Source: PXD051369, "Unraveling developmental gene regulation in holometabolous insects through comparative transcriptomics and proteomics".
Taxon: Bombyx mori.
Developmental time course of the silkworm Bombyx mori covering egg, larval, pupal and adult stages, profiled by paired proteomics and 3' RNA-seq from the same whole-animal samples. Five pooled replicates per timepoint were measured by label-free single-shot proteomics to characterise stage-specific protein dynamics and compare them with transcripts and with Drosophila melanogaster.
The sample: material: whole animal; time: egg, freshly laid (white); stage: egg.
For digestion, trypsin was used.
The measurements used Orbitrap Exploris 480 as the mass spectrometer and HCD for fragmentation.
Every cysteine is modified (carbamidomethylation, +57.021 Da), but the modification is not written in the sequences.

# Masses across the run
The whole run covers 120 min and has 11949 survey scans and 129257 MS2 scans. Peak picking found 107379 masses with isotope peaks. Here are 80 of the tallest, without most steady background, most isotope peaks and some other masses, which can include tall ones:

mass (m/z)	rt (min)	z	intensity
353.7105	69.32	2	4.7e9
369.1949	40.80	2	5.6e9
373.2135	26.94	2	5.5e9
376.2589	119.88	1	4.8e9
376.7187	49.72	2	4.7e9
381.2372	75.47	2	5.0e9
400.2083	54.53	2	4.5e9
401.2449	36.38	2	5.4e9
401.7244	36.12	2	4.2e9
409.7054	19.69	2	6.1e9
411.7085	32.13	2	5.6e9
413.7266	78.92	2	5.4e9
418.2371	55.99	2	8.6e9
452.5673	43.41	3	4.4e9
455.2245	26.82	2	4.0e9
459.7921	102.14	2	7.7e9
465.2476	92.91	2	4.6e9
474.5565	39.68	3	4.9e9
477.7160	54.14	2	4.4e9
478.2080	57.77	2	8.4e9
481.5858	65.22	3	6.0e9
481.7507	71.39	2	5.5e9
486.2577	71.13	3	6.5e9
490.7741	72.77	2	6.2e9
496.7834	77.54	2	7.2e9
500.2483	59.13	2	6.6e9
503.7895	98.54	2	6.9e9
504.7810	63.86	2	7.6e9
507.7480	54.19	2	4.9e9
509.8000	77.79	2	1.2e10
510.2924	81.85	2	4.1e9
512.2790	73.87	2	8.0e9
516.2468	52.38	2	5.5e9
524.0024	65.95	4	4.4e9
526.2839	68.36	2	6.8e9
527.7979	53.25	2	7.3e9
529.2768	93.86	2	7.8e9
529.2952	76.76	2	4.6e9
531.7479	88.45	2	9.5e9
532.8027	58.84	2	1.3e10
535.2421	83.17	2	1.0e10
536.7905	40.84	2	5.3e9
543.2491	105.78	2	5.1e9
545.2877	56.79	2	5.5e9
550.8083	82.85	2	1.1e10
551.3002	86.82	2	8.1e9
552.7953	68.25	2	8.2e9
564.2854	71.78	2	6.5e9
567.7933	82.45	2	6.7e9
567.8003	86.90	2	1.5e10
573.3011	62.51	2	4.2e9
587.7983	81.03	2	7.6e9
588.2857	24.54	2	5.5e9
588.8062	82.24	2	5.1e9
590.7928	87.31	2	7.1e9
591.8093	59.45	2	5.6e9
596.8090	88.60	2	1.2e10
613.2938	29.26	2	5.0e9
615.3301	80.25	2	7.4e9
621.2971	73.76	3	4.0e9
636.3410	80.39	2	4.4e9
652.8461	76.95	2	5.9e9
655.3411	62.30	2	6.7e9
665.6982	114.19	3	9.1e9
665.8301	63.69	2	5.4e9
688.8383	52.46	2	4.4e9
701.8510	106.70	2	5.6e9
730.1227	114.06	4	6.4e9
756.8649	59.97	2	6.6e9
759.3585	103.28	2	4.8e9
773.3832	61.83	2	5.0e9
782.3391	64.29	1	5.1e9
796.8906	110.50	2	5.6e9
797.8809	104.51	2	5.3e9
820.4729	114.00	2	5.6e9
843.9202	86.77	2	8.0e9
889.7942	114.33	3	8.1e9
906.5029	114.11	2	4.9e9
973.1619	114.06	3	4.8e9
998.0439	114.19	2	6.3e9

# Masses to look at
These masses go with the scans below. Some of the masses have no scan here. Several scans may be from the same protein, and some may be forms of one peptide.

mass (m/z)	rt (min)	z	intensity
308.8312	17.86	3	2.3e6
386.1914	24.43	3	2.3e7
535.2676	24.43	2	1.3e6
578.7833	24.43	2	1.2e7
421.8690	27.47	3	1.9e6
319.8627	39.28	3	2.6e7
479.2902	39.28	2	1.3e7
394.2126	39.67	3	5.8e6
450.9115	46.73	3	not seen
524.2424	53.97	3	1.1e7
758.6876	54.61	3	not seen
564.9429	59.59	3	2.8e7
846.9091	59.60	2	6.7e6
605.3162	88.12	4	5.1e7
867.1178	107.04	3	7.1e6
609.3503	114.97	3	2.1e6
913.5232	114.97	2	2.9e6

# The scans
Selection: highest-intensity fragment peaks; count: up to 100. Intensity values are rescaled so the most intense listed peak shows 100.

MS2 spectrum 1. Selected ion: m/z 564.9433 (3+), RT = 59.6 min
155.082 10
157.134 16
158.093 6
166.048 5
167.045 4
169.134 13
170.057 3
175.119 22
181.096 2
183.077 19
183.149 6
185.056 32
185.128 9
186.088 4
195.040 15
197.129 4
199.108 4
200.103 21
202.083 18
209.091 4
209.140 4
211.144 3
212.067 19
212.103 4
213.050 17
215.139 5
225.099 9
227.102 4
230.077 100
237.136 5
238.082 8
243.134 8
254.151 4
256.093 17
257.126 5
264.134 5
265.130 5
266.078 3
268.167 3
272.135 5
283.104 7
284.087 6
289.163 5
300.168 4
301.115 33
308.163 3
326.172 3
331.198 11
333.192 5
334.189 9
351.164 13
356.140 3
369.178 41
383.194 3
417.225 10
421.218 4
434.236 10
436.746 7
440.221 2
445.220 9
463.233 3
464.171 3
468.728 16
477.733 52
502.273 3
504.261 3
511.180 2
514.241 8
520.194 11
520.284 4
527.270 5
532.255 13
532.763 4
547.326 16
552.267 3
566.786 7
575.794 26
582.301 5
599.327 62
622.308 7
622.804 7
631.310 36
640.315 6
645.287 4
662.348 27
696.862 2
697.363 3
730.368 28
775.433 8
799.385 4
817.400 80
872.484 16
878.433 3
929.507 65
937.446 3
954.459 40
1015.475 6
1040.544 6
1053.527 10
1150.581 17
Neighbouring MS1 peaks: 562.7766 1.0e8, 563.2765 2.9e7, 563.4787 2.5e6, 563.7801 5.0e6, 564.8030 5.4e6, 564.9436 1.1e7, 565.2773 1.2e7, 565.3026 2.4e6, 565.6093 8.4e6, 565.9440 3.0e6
Candidates:
#1 DNAIEPVHSMPNVNR (99%)
Protein: Delta-aminolevulinic acid dehydratase (692373, A0A8R2G9E3)
Peak assignments: internal AI-CO (157.134), y1-NH3 (158.093), internal PV-CO (169.134), y1 (175.119), internal AI (185.128), internal NA (186.088), internal PV (197.129), internal EP-CO (199.108), a2 (202.083), internal EP-H2O (209.091), internal VH-CO (209.140), b2-H2O (212.067), internal PN (212.103), b2-NH3 (213.050), internal IE-CO (215.139), internal HS (225.099), internal EP (227.102), b2 (230.077), internal VH (237.136), internal IE (243.134), y2-NH3 (272.135), b3-H2O (283.104), b3-NH3 (284.087), y2 (289.163), y5²⁺ (300.168), b3 (301.115), internal EPV-H2O (308.163), internal EPV (326.172), internal PVH (334.189), internal HSM (356.140), internal PVHS (421.218), internal EPVH (463.233), y8-H2O²⁺ (468.728), y8²⁺ (477.733), y4 (502.273), y9²⁺ (527.270), y10-H2O²⁺ (566.786), y10²⁺ (575.794), y5-NH3 (582.301), y5 (599.327), y11-H2O²⁺ (631.310), y11²⁺ (640.315), y12²⁺ (696.862), y12²⁺ iso1 (697.363), y6 (730.368), y7-H2O (799.385), y7 (817.400), y8 (954.459), y9 (1053.527), y10 (1150.581)
Probable second peptide in the scan: AQGPIDLTGTR, charge 2, m/z 564.80; its peaks: b2 (200.103), b3 (257.126), y4 (434.236), y6 (662.348), y7 (775.433), y8 (872.484), y9 (929.507)

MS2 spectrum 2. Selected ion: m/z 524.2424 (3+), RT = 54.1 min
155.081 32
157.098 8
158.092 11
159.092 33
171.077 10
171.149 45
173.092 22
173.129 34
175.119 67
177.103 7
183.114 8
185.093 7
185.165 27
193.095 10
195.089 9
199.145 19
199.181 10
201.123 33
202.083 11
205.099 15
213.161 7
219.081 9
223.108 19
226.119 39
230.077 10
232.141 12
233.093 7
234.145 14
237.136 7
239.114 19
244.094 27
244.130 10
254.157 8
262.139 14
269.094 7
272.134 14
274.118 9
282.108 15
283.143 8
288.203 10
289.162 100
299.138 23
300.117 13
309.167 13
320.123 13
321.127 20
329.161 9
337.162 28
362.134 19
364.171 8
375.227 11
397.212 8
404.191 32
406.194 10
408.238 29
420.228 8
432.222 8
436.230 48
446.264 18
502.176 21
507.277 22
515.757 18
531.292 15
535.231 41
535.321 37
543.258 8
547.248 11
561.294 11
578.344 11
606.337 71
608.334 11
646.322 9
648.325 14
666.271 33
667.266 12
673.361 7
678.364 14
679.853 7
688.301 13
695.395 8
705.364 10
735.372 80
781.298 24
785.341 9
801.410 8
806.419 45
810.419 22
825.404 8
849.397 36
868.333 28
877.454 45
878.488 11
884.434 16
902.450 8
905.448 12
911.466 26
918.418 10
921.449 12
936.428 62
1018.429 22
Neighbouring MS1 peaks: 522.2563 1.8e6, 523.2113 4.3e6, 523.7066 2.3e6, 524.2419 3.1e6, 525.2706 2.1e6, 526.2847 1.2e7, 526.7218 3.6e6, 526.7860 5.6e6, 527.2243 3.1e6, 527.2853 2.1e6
Candidates:
#1 AGAHVVAPSDMMDNR (99%)
Protein: Delta-aminolevulinic acid dehydratase (692373, A0A8R2G9E3)
Peak assignments: y1-NH3 (158.092), y1 (175.119), y2-NH3 (272.134), internal PSD-H2O (282.108), y2 (289.162), internal PSD (300.117), a4 (309.167), b4 (337.162), y3 (404.191), a5 (408.238), b5 (436.230), y4 (535.231), a7 (578.344), b7 (606.337), y5 (666.271), y6 (781.298), y7 (868.333), a10 (877.454), b10 (905.448)

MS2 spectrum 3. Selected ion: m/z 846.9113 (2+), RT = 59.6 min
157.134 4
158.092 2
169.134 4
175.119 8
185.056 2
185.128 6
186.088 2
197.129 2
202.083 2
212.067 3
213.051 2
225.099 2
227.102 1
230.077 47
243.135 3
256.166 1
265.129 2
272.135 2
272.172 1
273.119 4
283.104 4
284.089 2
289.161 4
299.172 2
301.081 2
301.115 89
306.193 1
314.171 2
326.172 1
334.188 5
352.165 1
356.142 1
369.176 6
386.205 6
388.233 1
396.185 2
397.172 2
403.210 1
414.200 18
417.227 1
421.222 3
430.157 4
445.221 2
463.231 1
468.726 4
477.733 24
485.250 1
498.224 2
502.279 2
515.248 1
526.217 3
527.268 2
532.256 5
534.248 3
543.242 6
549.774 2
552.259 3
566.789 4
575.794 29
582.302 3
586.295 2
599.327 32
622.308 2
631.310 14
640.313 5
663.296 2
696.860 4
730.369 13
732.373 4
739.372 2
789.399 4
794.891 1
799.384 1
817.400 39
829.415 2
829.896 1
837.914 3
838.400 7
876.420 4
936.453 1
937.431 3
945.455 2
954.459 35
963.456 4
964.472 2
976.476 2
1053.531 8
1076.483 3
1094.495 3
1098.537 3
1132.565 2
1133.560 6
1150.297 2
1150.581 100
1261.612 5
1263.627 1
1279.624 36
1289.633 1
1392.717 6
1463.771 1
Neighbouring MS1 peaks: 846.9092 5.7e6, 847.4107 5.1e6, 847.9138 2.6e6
The same neutral mass as scan 1, at another charge and at about the same time. Recurring here: that scan's y8, y8²⁺, y9, y9²⁺, y10, y10²⁺, y11²⁺ and y12²⁺.
Candidates:
#1 DNAIEPVHSMPNVNR (99%)
Protein: Delta-aminolevulinic acid dehydratase (692373, A0A8R2G9E3)
Peak assignments: internal AI-CO (157.134), y1-NH3 (158.092), internal PV-CO (169.134), y1 (175.119), internal AI (185.128), internal NA (186.088), internal PV (197.129), a2 (202.083), b2-H2O (212.067), b2-NH3 (213.051), internal HS (225.099), internal EP (227.102), b2 (230.077), internal IE (243.135), y2-NH3 (272.135), a3 (273.119), b3-H2O (283.104), b3-NH3 (284.089), y2 (289.161), internal NAI (299.172), b3 (301.115), internal AIE (314.171), internal EPV (326.172), internal PVH (334.188), internal HSM (356.142), a4 (386.205), y3 (388.233), b4-H2O (396.185), b4-NH3 (397.172), b4 (414.200), internal PVHS (421.222), internal EPVH (463.231), y8-H2O²⁺ (468.726), y8²⁺ (477.733), y4-NH3 (485.250), y4 (502.279), a5 (515.248), b5-NH3 (526.217), y9²⁺ (527.268), b5 (543.242), internal PVHSM (552.259), y10-H2O²⁺ (566.789), y10²⁺ (575.794), y5-NH3 (582.302), y5 (599.327), y11-H2O²⁺ (631.310), y11²⁺ (640.313), y12²⁺ (696.860), y6 (730.369), y13²⁺ (732.373), y14²⁺ (789.399), y7-H2O (799.384), y7 (817.400), precursor-H2O²⁺ (837.914), precursor-NH3²⁺ (838.400), b8 (876.420), y8-H2O (936.453), y8-NH3 (937.431), y8 (954.459), b9 (963.456), y9 (1053.531), b10-H2O (1076.483), b10 (1094.495), y10-H2O (1132.565), y10-NH3 (1133.560), y10 (1150.581), y11-H2O (1261.612), y11 (1279.624), y12 (1392.717)

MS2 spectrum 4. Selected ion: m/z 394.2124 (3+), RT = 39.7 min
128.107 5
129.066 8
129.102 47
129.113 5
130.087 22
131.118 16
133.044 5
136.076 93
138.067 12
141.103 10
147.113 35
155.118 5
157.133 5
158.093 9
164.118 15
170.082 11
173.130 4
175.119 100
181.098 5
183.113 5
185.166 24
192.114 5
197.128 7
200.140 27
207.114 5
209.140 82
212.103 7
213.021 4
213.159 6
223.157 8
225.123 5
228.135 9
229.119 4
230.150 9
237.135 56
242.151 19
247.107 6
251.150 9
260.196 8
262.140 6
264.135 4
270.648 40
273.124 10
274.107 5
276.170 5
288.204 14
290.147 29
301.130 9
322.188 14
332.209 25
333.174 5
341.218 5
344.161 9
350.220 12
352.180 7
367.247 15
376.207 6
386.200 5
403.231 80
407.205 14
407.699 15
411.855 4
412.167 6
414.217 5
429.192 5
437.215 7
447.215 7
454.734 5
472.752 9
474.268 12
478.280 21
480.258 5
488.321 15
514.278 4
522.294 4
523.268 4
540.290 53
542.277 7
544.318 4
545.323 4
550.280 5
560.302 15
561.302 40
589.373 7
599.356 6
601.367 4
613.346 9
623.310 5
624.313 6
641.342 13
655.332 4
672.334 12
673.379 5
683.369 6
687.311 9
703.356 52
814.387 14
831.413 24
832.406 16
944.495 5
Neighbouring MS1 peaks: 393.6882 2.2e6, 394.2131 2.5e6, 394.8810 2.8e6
Candidates:
#1 HVLQYHIDR (99%)
Protein: Endoplasmic reticulum lectin 1 (A0A8R1WIS1)
Peak assignments: immonium R (129.113), immonium Y (136.076), y1-NH3 (158.093), y1 (175.119), internal VL-CO (185.166), a2 (209.140), internal VL (213.159), internal HI-CO (223.157), internal ID (229.119), b2 (237.135), internal LQ (242.151), internal HI (251.150), y4²⁺ (270.648), y2 (290.147), internal YH (301.130), b3-H2O (332.209), internal VLQ (341.218), b3 (350.220), y5²⁺ (352.180), y3 (403.231), y6-H2O²⁺ (407.205), y6-NH3²⁺ (407.699), internal YHI (414.217), internal QYH (429.192), y7²⁺ (472.752), b4 (478.280), y4-NH3 (523.268), y4 (540.290), internal LQYH (542.277), a5 (613.346), b5-NH3 (624.313), b5 (641.342), y5 (703.356), y6-NH3 (814.387), y6 (831.413), y7 (944.495)

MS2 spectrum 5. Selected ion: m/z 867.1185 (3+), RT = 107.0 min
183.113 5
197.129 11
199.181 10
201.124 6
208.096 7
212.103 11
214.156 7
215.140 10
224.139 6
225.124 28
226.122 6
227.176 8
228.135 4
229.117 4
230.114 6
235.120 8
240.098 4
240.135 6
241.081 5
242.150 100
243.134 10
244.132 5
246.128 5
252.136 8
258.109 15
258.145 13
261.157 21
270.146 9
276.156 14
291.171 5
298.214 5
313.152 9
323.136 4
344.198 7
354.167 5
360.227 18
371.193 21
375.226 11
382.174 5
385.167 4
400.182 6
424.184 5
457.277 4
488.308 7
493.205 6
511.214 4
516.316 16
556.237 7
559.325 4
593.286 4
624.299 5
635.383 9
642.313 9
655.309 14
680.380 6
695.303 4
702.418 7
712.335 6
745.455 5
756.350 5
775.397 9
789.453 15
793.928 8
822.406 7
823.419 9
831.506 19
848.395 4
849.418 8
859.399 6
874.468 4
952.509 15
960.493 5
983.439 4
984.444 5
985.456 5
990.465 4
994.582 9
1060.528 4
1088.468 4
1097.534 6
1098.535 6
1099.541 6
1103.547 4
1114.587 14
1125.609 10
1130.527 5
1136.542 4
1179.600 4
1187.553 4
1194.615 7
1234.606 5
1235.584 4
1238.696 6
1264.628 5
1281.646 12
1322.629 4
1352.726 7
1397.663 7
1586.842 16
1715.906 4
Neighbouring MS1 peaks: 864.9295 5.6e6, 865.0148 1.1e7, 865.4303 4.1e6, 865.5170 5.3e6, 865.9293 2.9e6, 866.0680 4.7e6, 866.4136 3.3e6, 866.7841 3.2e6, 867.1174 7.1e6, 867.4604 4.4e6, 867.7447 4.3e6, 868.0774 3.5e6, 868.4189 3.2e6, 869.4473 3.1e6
Candidates:
#1 LQEPNTSIEPHNIMYPVFLVEK picked at isotope +1 (98%)
Protein: Delta-aminolevulinic acid dehydratase (692373, A0A8R2G9E3)
Peak assignments: a2 (214.156), b2-H2O (224.139), b2-NH3 (225.124), b2 (242.150), y2-H2O (258.145), y2 (276.156), internal PNT (313.152), internal PVF (344.198), b3-NH3 (354.167), b3 (371.193), y3 (375.226), internal PNTS (400.182), y4 (488.308), internal PHNIM (593.286), y5 (635.383), internal PNTSIE (642.313), internal PHNIMY (756.350), y13²⁺ (793.928), y7 (831.506), y8 (994.582), b19-H2O²⁺ (1103.547), y19²⁺ (1114.587), y9 (1125.609), y21-NH3²⁺ (1234.606), y10 (1238.696), y11 (1352.726), y13 (1586.842), y14 (1715.906)

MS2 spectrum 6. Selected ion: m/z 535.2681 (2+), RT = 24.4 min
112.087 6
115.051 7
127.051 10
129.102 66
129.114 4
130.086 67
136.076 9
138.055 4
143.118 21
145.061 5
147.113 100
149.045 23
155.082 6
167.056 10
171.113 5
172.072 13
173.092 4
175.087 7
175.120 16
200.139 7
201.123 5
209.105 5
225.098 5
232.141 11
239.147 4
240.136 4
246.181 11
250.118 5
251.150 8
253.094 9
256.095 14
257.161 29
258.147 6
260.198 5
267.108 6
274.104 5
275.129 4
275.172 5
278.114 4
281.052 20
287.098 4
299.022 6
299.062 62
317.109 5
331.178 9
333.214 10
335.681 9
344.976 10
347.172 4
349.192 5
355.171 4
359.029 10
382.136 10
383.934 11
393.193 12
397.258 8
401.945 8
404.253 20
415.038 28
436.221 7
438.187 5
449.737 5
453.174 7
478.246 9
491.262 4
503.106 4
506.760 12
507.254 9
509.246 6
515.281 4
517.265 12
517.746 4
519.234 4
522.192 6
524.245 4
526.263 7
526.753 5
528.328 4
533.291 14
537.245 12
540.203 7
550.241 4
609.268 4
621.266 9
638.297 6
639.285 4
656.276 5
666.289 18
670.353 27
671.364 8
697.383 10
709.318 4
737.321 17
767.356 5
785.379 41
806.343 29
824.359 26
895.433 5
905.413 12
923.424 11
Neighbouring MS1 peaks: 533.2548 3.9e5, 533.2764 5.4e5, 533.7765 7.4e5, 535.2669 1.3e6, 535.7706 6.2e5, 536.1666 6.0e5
Candidates:
#1 GGGIDHEASVK (99%)
Protein: Delta-aminolevulinic acid dehydratase (692373, A0A8R2G9E3)
Peak assignments: b2 (115.051), y1-H2O (129.102), y1-NH3 (130.086), internal GI-CO (143.118), y1 (147.113), internal GI (171.113), b3 (172.072), internal DH-CO (225.098), y2 (246.181), internal DH (253.094), y5-H2O²⁺ (258.147), internal HE (267.108), y3 (333.214), y6²⁺ (335.681), internal DHE (382.136), y7²⁺ (393.193), y4 (404.253), y8²⁺ (449.737), internal DHEA (453.174), y9²⁺ (478.246), y10²⁺ (506.760), a6 (509.246), y5-H2O (515.281), b6-H2O (519.234), precursor-H2O²⁺ (526.263), precursor-NH3²⁺ (526.753), y5 (533.291), b6 (537.245), b7 (666.289), y6 (670.353), b8 (737.321), y7 (785.379), b9-H2O (806.343), b9 (824.359), a10 (895.433), b10-H2O (905.413), b10 (923.424)

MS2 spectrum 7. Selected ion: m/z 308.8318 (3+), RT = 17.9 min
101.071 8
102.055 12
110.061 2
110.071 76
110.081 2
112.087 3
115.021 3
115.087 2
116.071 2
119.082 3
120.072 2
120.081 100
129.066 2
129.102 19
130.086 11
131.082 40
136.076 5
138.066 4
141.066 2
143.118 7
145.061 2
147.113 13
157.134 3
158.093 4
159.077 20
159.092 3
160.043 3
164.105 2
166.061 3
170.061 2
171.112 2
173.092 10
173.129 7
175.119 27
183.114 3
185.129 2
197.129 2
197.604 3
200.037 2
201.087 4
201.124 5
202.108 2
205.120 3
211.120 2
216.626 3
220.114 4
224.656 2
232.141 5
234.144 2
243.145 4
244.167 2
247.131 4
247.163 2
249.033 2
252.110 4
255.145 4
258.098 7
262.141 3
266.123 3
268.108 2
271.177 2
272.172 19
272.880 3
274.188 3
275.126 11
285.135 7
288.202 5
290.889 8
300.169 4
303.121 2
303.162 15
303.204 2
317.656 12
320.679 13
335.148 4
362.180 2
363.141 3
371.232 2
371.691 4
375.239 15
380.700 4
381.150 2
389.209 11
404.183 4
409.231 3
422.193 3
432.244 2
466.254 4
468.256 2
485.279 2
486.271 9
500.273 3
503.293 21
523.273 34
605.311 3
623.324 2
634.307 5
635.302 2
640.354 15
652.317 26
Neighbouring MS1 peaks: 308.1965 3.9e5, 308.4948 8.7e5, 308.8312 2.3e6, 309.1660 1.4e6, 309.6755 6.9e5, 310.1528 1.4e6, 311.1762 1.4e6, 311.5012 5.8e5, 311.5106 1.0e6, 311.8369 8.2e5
Candidates:
#1 FHHQSIR (99%)
Protein: Endoplasmic reticulum lectin 1 (A0A8R1WIS1)
Peak assignments: immonium Q (101.071), immonium H (110.071), immonium R-NH3 (112.087), immonium F (120.081), y1-NH3 (158.093), internal SI-CO (173.129), y1 (175.119), internal SI-H2O (183.114), internal SI (201.124), y4-H2O²⁺ (243.145), internal HH-CO (247.131), internal HQ (266.123), y2-NH3 (271.177), internal HH (275.126), b2 (285.135), y2 (288.202), y5²⁺ (320.679), y3 (375.239), y6-NH3²⁺ (380.700), y6²⁺ (389.209), b3-H2O (404.183), b3 (422.193), y4-H2O (485.279), y4-NH3 (486.271), y4 (503.293), y5-NH3 (623.324), y5 (640.354)

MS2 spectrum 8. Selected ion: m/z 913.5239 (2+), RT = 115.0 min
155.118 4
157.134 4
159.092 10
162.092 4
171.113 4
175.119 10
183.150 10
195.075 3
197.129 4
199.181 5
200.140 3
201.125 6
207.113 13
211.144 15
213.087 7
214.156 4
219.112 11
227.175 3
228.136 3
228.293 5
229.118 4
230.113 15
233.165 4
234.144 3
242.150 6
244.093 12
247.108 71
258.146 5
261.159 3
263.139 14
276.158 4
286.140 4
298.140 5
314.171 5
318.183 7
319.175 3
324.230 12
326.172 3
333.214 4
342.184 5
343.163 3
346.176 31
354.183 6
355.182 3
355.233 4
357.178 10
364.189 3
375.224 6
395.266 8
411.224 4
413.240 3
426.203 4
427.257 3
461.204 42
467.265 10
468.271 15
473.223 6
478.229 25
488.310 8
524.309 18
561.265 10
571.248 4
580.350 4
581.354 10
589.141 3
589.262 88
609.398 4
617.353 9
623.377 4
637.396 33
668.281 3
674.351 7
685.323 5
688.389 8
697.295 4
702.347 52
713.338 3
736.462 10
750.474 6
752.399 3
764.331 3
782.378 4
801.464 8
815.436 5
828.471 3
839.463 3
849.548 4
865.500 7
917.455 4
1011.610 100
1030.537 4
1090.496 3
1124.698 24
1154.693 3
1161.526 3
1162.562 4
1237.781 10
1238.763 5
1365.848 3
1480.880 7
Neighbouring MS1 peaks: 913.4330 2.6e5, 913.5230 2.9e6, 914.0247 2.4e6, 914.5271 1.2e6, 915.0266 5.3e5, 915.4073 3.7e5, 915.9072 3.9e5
Candidates:
#1 [Delta:H(2)C(2)]-YGVDQLIPLLAELVEK (90%)
Protein: Delta-aminolevulinic acid dehydratase (692373, A0A8R2G9E3)
Peak assignments: a1 (162.092), internal IP-CO (183.150), internal LI-CO (199.181), internal VE-CO (201.125), internal IP (211.144), internal QL-CO (214.156), a2 (219.112), internal LI (227.175), internal VE (229.118), internal QL (242.150), internal DQ (244.093), b2 (247.108), y2-H2O (258.146), y2 (276.158), internal LAE (314.171), a3 (318.183), internal LIP (324.230), internal VDQ (343.163), b3 (346.176), internal QLI (355.233), internal DQL (357.178), y3 (375.224), internal PLLA (395.266), internal AELV (413.240), internal LLAE (427.257), b4 (461.204), y4 (488.310), internal PLLAE (524.309), a5 (561.265), b5-H2O (571.248), b5 (589.262), y5 (617.353), internal PLLAEL (637.396), a6 (674.351), b6-NH3 (685.323), y6 (688.389), b6 (702.347), y7 (801.464), b7 (815.436), y9 (1011.610), y10 (1124.698), y11 (1237.781), y12 (1365.848), y13 (1480.880)

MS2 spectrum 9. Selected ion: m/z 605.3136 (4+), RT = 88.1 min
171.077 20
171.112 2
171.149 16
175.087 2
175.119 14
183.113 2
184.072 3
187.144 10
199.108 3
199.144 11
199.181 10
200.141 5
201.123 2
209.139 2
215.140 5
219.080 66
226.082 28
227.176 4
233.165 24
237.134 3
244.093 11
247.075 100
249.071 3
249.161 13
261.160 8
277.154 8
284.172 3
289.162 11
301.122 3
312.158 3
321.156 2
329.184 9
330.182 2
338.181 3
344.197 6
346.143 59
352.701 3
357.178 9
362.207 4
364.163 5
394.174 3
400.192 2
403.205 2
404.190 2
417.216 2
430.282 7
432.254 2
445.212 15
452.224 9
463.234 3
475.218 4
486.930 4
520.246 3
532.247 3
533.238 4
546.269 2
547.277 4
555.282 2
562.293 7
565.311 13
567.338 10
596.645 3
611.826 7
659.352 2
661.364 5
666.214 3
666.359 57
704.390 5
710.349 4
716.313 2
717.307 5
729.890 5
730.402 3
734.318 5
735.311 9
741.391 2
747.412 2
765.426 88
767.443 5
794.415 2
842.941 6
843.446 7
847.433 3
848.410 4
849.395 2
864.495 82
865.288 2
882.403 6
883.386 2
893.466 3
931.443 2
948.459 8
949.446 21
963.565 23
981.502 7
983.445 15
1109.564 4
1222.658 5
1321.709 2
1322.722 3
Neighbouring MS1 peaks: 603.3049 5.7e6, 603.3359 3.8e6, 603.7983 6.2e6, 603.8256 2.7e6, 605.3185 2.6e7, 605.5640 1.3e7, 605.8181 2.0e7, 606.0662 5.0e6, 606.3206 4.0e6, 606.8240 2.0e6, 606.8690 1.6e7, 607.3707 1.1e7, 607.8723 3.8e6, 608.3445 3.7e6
Candidates:
#1 [Acetyl]-SNLYLTPEHVLQGGYHHAALR (99%)
Protein: Delta-aminolevulinic acid dehydratase (692373, A0A8R2G9E3)
Peak assignments: y1 (175.119), b2-H2O (226.082), b2 (244.093), y5²⁺ (284.172), a3 (329.184), y6²⁺ (352.701), b3 (357.178), y4 (430.282), y13³⁺ (486.930), b4 (520.246), y10²⁺ (555.282), y15³⁺ (562.293), y5 (567.338), y11²⁺ (611.826), y12²⁺ (661.364), y6 (704.390), y13²⁺ (729.890), y14²⁺ (794.415), y15²⁺ (842.941), y15²⁺ iso1 (843.446), y16²⁺ (893.466), y9 (981.502), y10 (1109.564), y11 (1222.658), y12 (1321.709), y12 iso1 (1322.722)

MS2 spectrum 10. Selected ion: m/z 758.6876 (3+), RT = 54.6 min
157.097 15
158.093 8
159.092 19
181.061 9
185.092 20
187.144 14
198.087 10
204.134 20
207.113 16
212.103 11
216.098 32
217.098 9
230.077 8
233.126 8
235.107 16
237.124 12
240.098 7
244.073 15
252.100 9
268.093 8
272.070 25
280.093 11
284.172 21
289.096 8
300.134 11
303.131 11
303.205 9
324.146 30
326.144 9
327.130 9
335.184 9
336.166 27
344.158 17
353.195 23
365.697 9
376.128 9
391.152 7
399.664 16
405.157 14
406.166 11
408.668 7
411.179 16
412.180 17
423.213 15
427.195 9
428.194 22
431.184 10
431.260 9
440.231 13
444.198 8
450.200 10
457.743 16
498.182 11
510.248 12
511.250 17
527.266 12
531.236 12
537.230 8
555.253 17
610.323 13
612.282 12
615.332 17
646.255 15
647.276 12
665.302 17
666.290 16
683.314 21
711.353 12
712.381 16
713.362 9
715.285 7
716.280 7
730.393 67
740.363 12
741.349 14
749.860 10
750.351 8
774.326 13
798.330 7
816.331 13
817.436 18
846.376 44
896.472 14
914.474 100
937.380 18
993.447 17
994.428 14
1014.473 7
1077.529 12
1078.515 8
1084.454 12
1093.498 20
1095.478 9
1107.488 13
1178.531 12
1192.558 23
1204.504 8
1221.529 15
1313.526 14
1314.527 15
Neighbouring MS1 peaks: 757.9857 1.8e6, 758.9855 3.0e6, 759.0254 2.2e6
Candidates: no confident match

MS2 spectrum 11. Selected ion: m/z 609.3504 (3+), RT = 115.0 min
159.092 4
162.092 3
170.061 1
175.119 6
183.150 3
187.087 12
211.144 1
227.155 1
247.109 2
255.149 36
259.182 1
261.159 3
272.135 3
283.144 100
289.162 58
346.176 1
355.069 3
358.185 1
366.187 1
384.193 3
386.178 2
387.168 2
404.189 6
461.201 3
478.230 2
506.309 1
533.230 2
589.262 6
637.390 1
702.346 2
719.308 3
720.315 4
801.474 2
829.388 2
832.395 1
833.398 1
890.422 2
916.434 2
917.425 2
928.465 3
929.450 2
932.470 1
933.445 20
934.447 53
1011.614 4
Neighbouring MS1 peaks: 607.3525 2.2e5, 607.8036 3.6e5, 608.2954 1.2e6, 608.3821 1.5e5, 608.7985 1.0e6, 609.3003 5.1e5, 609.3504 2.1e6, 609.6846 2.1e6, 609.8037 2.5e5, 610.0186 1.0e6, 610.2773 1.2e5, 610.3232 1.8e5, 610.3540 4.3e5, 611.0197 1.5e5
Candidates:
#1 [Delta:H(2)C(2)]-YGVDQLIPLLAELVEK (40%)
#2 something unlisted (60%)
Protein: Delta-aminolevulinic acid dehydratase (692373, A0A8R2G9E3), if the peptide is right
Peak assignments: a1 (162.092), b2 (247.109), b3 (346.176), b4 (461.201), y9²⁺ (506.309), b5 (589.262), b6 (702.346), y7 (801.474), y9 (1011.614)

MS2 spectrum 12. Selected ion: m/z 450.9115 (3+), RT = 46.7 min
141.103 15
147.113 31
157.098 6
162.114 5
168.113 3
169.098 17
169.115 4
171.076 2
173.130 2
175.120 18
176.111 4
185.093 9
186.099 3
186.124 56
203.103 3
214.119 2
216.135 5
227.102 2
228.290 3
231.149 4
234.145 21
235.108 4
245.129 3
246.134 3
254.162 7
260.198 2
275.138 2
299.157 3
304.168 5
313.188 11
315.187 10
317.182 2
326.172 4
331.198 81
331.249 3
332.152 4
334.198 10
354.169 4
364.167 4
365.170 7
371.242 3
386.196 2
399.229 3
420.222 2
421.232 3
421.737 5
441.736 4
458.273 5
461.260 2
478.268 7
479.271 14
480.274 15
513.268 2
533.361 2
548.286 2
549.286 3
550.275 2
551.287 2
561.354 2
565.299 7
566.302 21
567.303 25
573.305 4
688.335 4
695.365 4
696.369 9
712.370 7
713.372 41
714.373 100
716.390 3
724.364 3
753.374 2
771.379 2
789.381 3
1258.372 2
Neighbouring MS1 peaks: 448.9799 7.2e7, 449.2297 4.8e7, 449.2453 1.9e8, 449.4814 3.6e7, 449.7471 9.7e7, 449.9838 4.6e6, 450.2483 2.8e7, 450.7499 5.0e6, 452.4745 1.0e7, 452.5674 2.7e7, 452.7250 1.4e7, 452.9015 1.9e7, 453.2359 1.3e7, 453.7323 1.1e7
Candidates:
#1 RPPPITDDSPVR picked at isotope +1 (99%)
Protein: Endoplasmic reticulum lectin 1 (A0A8R1WIS1)
Peak assignments: y1 (175.120), b3²⁺ (176.111), y3²⁺ (186.124), b2 (254.162), y3 (371.242), y4 (458.273), a5 (533.361), b5 (561.354), y5 (573.305), y6 (688.335), y7 (789.381)

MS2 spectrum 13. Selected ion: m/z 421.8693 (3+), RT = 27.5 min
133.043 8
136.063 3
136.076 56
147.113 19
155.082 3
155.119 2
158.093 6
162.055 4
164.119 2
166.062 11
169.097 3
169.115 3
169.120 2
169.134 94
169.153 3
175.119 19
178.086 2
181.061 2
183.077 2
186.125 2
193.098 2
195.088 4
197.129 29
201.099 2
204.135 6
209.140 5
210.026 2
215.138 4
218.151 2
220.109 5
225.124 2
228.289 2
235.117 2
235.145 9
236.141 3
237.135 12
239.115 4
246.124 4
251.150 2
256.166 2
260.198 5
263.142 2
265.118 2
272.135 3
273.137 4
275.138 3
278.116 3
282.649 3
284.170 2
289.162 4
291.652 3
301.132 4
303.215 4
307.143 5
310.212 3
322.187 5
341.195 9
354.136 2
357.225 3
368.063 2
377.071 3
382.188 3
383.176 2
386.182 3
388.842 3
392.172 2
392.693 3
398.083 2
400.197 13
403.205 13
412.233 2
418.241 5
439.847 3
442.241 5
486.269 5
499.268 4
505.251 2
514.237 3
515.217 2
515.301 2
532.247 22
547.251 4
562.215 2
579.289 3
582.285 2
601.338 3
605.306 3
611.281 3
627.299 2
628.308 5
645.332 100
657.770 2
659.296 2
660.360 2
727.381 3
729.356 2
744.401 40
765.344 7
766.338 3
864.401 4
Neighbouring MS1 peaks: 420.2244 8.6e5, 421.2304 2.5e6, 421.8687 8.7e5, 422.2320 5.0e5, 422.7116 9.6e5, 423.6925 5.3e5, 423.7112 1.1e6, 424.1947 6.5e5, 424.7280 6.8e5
Candidates:
#1 VHYVCYTHGK (99%)
Protein: Endoplasmic reticulum lectin 1 (A0A8R1WIS1)
Peak assignments: immonium C(cam) (133.043), immonium Y (136.076), y1 (147.113), y2-H2O (186.125), y2 (204.135), a2 (209.140), b2 (237.135), y3 (341.195), b3-H2O (382.188), y6²⁺ (383.176), b3 (400.197), y4 (442.241), b4 (499.268), y8²⁺ (514.237), y5 (605.306), b5 (659.296), y6 (765.344), y7 (864.401)

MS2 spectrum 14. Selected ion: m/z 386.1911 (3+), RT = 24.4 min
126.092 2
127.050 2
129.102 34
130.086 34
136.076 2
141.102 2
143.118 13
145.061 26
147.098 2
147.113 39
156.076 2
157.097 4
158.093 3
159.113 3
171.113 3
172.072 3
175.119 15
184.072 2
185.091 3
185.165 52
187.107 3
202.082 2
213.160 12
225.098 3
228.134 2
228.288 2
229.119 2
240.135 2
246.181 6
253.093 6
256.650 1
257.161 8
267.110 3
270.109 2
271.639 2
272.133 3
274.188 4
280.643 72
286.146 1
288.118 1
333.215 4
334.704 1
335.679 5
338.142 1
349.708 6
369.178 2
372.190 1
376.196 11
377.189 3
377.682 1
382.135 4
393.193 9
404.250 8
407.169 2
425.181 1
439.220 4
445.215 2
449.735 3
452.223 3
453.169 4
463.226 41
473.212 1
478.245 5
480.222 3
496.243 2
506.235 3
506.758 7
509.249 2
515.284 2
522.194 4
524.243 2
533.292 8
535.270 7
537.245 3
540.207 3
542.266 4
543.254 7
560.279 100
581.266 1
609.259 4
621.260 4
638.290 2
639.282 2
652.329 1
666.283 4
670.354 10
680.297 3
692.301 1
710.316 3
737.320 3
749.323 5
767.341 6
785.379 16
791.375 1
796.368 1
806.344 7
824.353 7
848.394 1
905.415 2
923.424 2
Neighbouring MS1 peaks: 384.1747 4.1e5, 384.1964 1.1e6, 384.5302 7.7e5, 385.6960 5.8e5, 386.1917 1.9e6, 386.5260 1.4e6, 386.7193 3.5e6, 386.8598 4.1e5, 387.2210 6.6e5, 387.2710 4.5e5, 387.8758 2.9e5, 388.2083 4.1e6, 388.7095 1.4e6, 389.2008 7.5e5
Compared with scan 6, the neutral mass is about 87.03 Da heavier. The two peak together, so the shorter may have broken off the longer in the ion source. Shared peaks include scan 6's y5, y6, y6²⁺, y7, y7²⁺, y8²⁺, y9²⁺ and y10²⁺. Moved by the same mass: that scan's b2 to 202.082 (b3 here), b8 to 824.353 (b9 here).
Candidates:
#1 SGGGIDHEASVK (99%)
Protein: Delta-aminolevulinic acid dehydratase (692373, A0A8R2G9E3)
Peak assignments: b2-H2O (127.050), y1-H2O (129.102), y1-NH3 (130.086), b2 (145.061), y1 (147.113), internal GGG (172.072), b3-H2O (184.072), b3 (202.082), internal GGI (228.134), y2 (246.181), internal EAS-H2O (270.109), internal EAS (288.118), y3 (333.215), y6²⁺ (335.679), b5 (372.190), internal DHE (382.135), y7²⁺ (393.193), y4 (404.250), internal HEAS (425.181), y8²⁺ (449.735), y9²⁺ (478.245), y10²⁺ (506.758), y5-H2O (515.284), y5 (533.292), y11²⁺ (535.270), y6 (670.354), y7 (785.379), b9-H2O (806.344), b9 (824.353)

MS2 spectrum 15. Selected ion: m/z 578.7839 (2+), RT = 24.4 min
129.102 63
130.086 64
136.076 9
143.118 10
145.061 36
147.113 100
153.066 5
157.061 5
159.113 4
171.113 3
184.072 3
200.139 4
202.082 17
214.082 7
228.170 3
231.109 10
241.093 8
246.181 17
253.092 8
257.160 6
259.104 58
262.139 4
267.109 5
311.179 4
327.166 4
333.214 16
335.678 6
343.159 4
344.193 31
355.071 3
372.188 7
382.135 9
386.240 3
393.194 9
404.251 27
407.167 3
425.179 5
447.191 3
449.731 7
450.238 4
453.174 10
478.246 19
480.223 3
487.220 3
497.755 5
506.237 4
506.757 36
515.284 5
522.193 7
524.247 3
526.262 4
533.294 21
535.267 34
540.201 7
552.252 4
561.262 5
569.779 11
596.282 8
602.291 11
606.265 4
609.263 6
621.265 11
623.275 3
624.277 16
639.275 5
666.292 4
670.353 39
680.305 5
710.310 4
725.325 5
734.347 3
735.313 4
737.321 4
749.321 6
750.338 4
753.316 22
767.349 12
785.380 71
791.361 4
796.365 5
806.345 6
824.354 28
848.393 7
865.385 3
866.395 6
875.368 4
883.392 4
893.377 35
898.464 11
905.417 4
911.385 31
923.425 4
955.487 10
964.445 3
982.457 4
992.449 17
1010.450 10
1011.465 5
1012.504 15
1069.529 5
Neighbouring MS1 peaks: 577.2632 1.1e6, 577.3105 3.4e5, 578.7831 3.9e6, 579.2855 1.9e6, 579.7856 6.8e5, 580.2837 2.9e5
Same neutral mass as scan 14, at another charge and at about the same time. The peaks in common include that scan's y6, y6²⁺, y7, y7²⁺, y8²⁺, y9²⁺, y10²⁺ and y11²⁺.
Candidates:
#1 SGGGIDHEASVK (99%)
Protein: Delta-aminolevulinic acid dehydratase (692373, A0A8R2G9E3)
Peak assignments: y1-H2O (129.102), y1-NH3 (130.086), internal GI-CO (143.118), b2 (145.061), y1 (147.113), internal GI (171.113), b3-H2O (184.072), b3 (202.082), y2-H2O (228.170), a4 (231.109), b4-H2O (241.093), y2 (246.181), internal DH (253.092), b4 (259.104), internal HE (267.109), y6-NH3²⁺ (327.166), y3 (333.214), y6²⁺ (335.678), internal GGID (343.159), a5 (344.193), b5 (372.188), internal DHE (382.135), y4-H2O (386.240), y7²⁺ (393.194), y4 (404.251), internal HEAS (425.179), b10-H2O²⁺ (447.191), y8²⁺ (449.731), internal DHEA (453.174), y9²⁺ (478.246), b6 (487.220), y10-H2O²⁺ (497.755), y10²⁺ (506.757), y5-H2O (515.284), y11-H2O²⁺ (526.262), y5 (533.294), y11²⁺ (535.267), precursor-H2O²⁺ (569.779), a7 (596.282), b7-H2O (606.265), b7 (624.277), y6 (670.353), a8 (725.325), b8-H2O (735.313), b8 (753.316), y7 (785.380), b9-H2O (806.345), b9 (824.354), a10 (883.392), b10-H2O (893.377), y8 (898.464), b10 (911.385), y9 (955.487), a11 (982.457), b11-H2O (992.449), b11 (1010.450), y10 (1012.504), y11 (1069.529)

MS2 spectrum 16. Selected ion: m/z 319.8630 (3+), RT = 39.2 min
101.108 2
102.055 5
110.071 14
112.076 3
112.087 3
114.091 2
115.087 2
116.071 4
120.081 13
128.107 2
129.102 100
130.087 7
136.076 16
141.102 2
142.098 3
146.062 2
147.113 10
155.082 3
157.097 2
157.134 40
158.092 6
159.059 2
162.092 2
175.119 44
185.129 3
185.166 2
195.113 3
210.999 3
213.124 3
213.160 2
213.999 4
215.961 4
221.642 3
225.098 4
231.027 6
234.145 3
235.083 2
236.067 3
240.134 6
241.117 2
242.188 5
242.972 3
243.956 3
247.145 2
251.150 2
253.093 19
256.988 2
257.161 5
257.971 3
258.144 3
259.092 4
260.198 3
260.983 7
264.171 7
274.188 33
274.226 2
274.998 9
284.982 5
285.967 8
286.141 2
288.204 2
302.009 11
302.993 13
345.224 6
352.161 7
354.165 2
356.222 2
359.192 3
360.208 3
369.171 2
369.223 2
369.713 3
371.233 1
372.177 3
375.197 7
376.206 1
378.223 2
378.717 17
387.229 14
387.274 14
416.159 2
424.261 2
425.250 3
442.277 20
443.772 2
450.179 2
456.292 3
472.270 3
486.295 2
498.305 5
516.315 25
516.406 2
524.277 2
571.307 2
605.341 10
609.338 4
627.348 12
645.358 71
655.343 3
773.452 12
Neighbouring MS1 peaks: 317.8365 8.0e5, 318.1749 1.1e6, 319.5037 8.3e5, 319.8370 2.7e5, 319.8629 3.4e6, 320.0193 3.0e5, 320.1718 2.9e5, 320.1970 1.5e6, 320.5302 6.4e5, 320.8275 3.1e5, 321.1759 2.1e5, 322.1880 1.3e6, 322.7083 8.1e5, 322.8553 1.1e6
Candidates:
#1 AIKEELVR (99%)
Protein: Delta-aminolevulinic acid dehydratase (692373, A0A8R2G9E3)
Peak assignments: immonium K (101.108), immonium E (102.055), immonium R-NH3 (112.087), a2 (157.134), y1-NH3 (158.092), y1 (175.119), b2 (185.129), internal LV-CO (185.166), b4-NH3²⁺ (213.124), internal LV (213.160), internal KE-H2O (240.134), internal IK (242.188), y2-NH3 (257.161), internal KE (258.144), internal EE (259.092), y2 (274.188), internal EEL-H2O (354.165), internal EEL (372.177), y6-H2O²⁺ (378.223), y6-NH3²⁺ (378.717), y6²⁺ (387.229), y3 (387.274), y7²⁺ (443.772), y4-H2O (498.305), y4 (516.315), b5 (571.307), y5-H2O (627.348), y5 (645.358), y6 (773.452)

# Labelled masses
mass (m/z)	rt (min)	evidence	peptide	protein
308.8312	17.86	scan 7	FHHQSIR	Endoplasmic reticulum lectin 1 (A0A8R1WIS1)
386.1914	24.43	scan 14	SGGGIDHEASVK	Delta-aminolevulinic acid dehydratase (A0A8R2G9E3)
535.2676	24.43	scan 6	GGGIDHEASVK	Delta-aminolevulinic acid dehydratase (A0A8R2G9E3)
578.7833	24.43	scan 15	SGGGIDHEASVK	Delta-aminolevulinic acid dehydratase (A0A8R2G9E3)
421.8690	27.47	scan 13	VHYVCYTHGK	Endoplasmic reticulum lectin 1 (A0A8R1WIS1)
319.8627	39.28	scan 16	AIKEELVR	Delta-aminolevulinic acid dehydratase (A0A8R2G9E3)
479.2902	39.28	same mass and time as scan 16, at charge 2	AIKEELVR	Delta-aminolevulinic acid dehydratase (A0A8R2G9E3)
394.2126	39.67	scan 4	HVLQYHIDR	Endoplasmic reticulum lectin 1 (A0A8R1WIS1)
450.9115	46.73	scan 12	RPPPITDDSPVR picked at isotope +1	Endoplasmic reticulum lectin 1 (A0A8R1WIS1)
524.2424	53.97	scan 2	AGAHVVAPSDMMDNR	Delta-aminolevulinic acid dehydratase (A0A8R2G9E3)
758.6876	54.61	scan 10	unassigned	-
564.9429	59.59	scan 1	DNAIEPVHSMPNVNR	Delta-aminolevulinic acid dehydratase (A0A8R2G9E3)
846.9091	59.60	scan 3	DNAIEPVHSMPNVNR	Delta-aminolevulinic acid dehydratase (A0A8R2G9E3)
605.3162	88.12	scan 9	[Acetyl]-SNLYLTPEHVLQGGYHHAALR	Delta-aminolevulinic acid dehydratase (A0A8R2G9E3)
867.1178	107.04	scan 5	LQEPNTSIEPHNIMYPVFLVEK picked at isotope +1	Delta-aminolevulinic acid dehydratase (A0A8R2G9E3)
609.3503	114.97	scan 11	[Delta:H(2)C(2)]-YGVDQLIPLLAELVEK (only a guess)	Delta-aminolevulinic acid dehydratase (A0A8R2G9E3), if the peptide is right
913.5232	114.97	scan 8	[Delta:H(2)C(2)]-YGVDQLIPLLAELVEK	Delta-aminolevulinic acid dehydratase (A0A8R2G9E3)

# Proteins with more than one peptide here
- Scans 1, 2, 3, 5, 6, 8, 9, 14, 15 and 16: 8 peptides of Delta-aminolevulinic acid dehydratase (692373, A0A8R2G9E3). These scans cover residues 2-22, 24-76, 142-153, 165-179 and 182-189 of its 960 residues. Scan 11 may belong here too.
- Scans 4, 7, 12 and 13: 4 peptides of Endoplasmic reticulum lectin 1 (A0A8R1WIS1). These scans cover residues 200-209, 273-279, 335-346 and 371-379 of its 517 residues.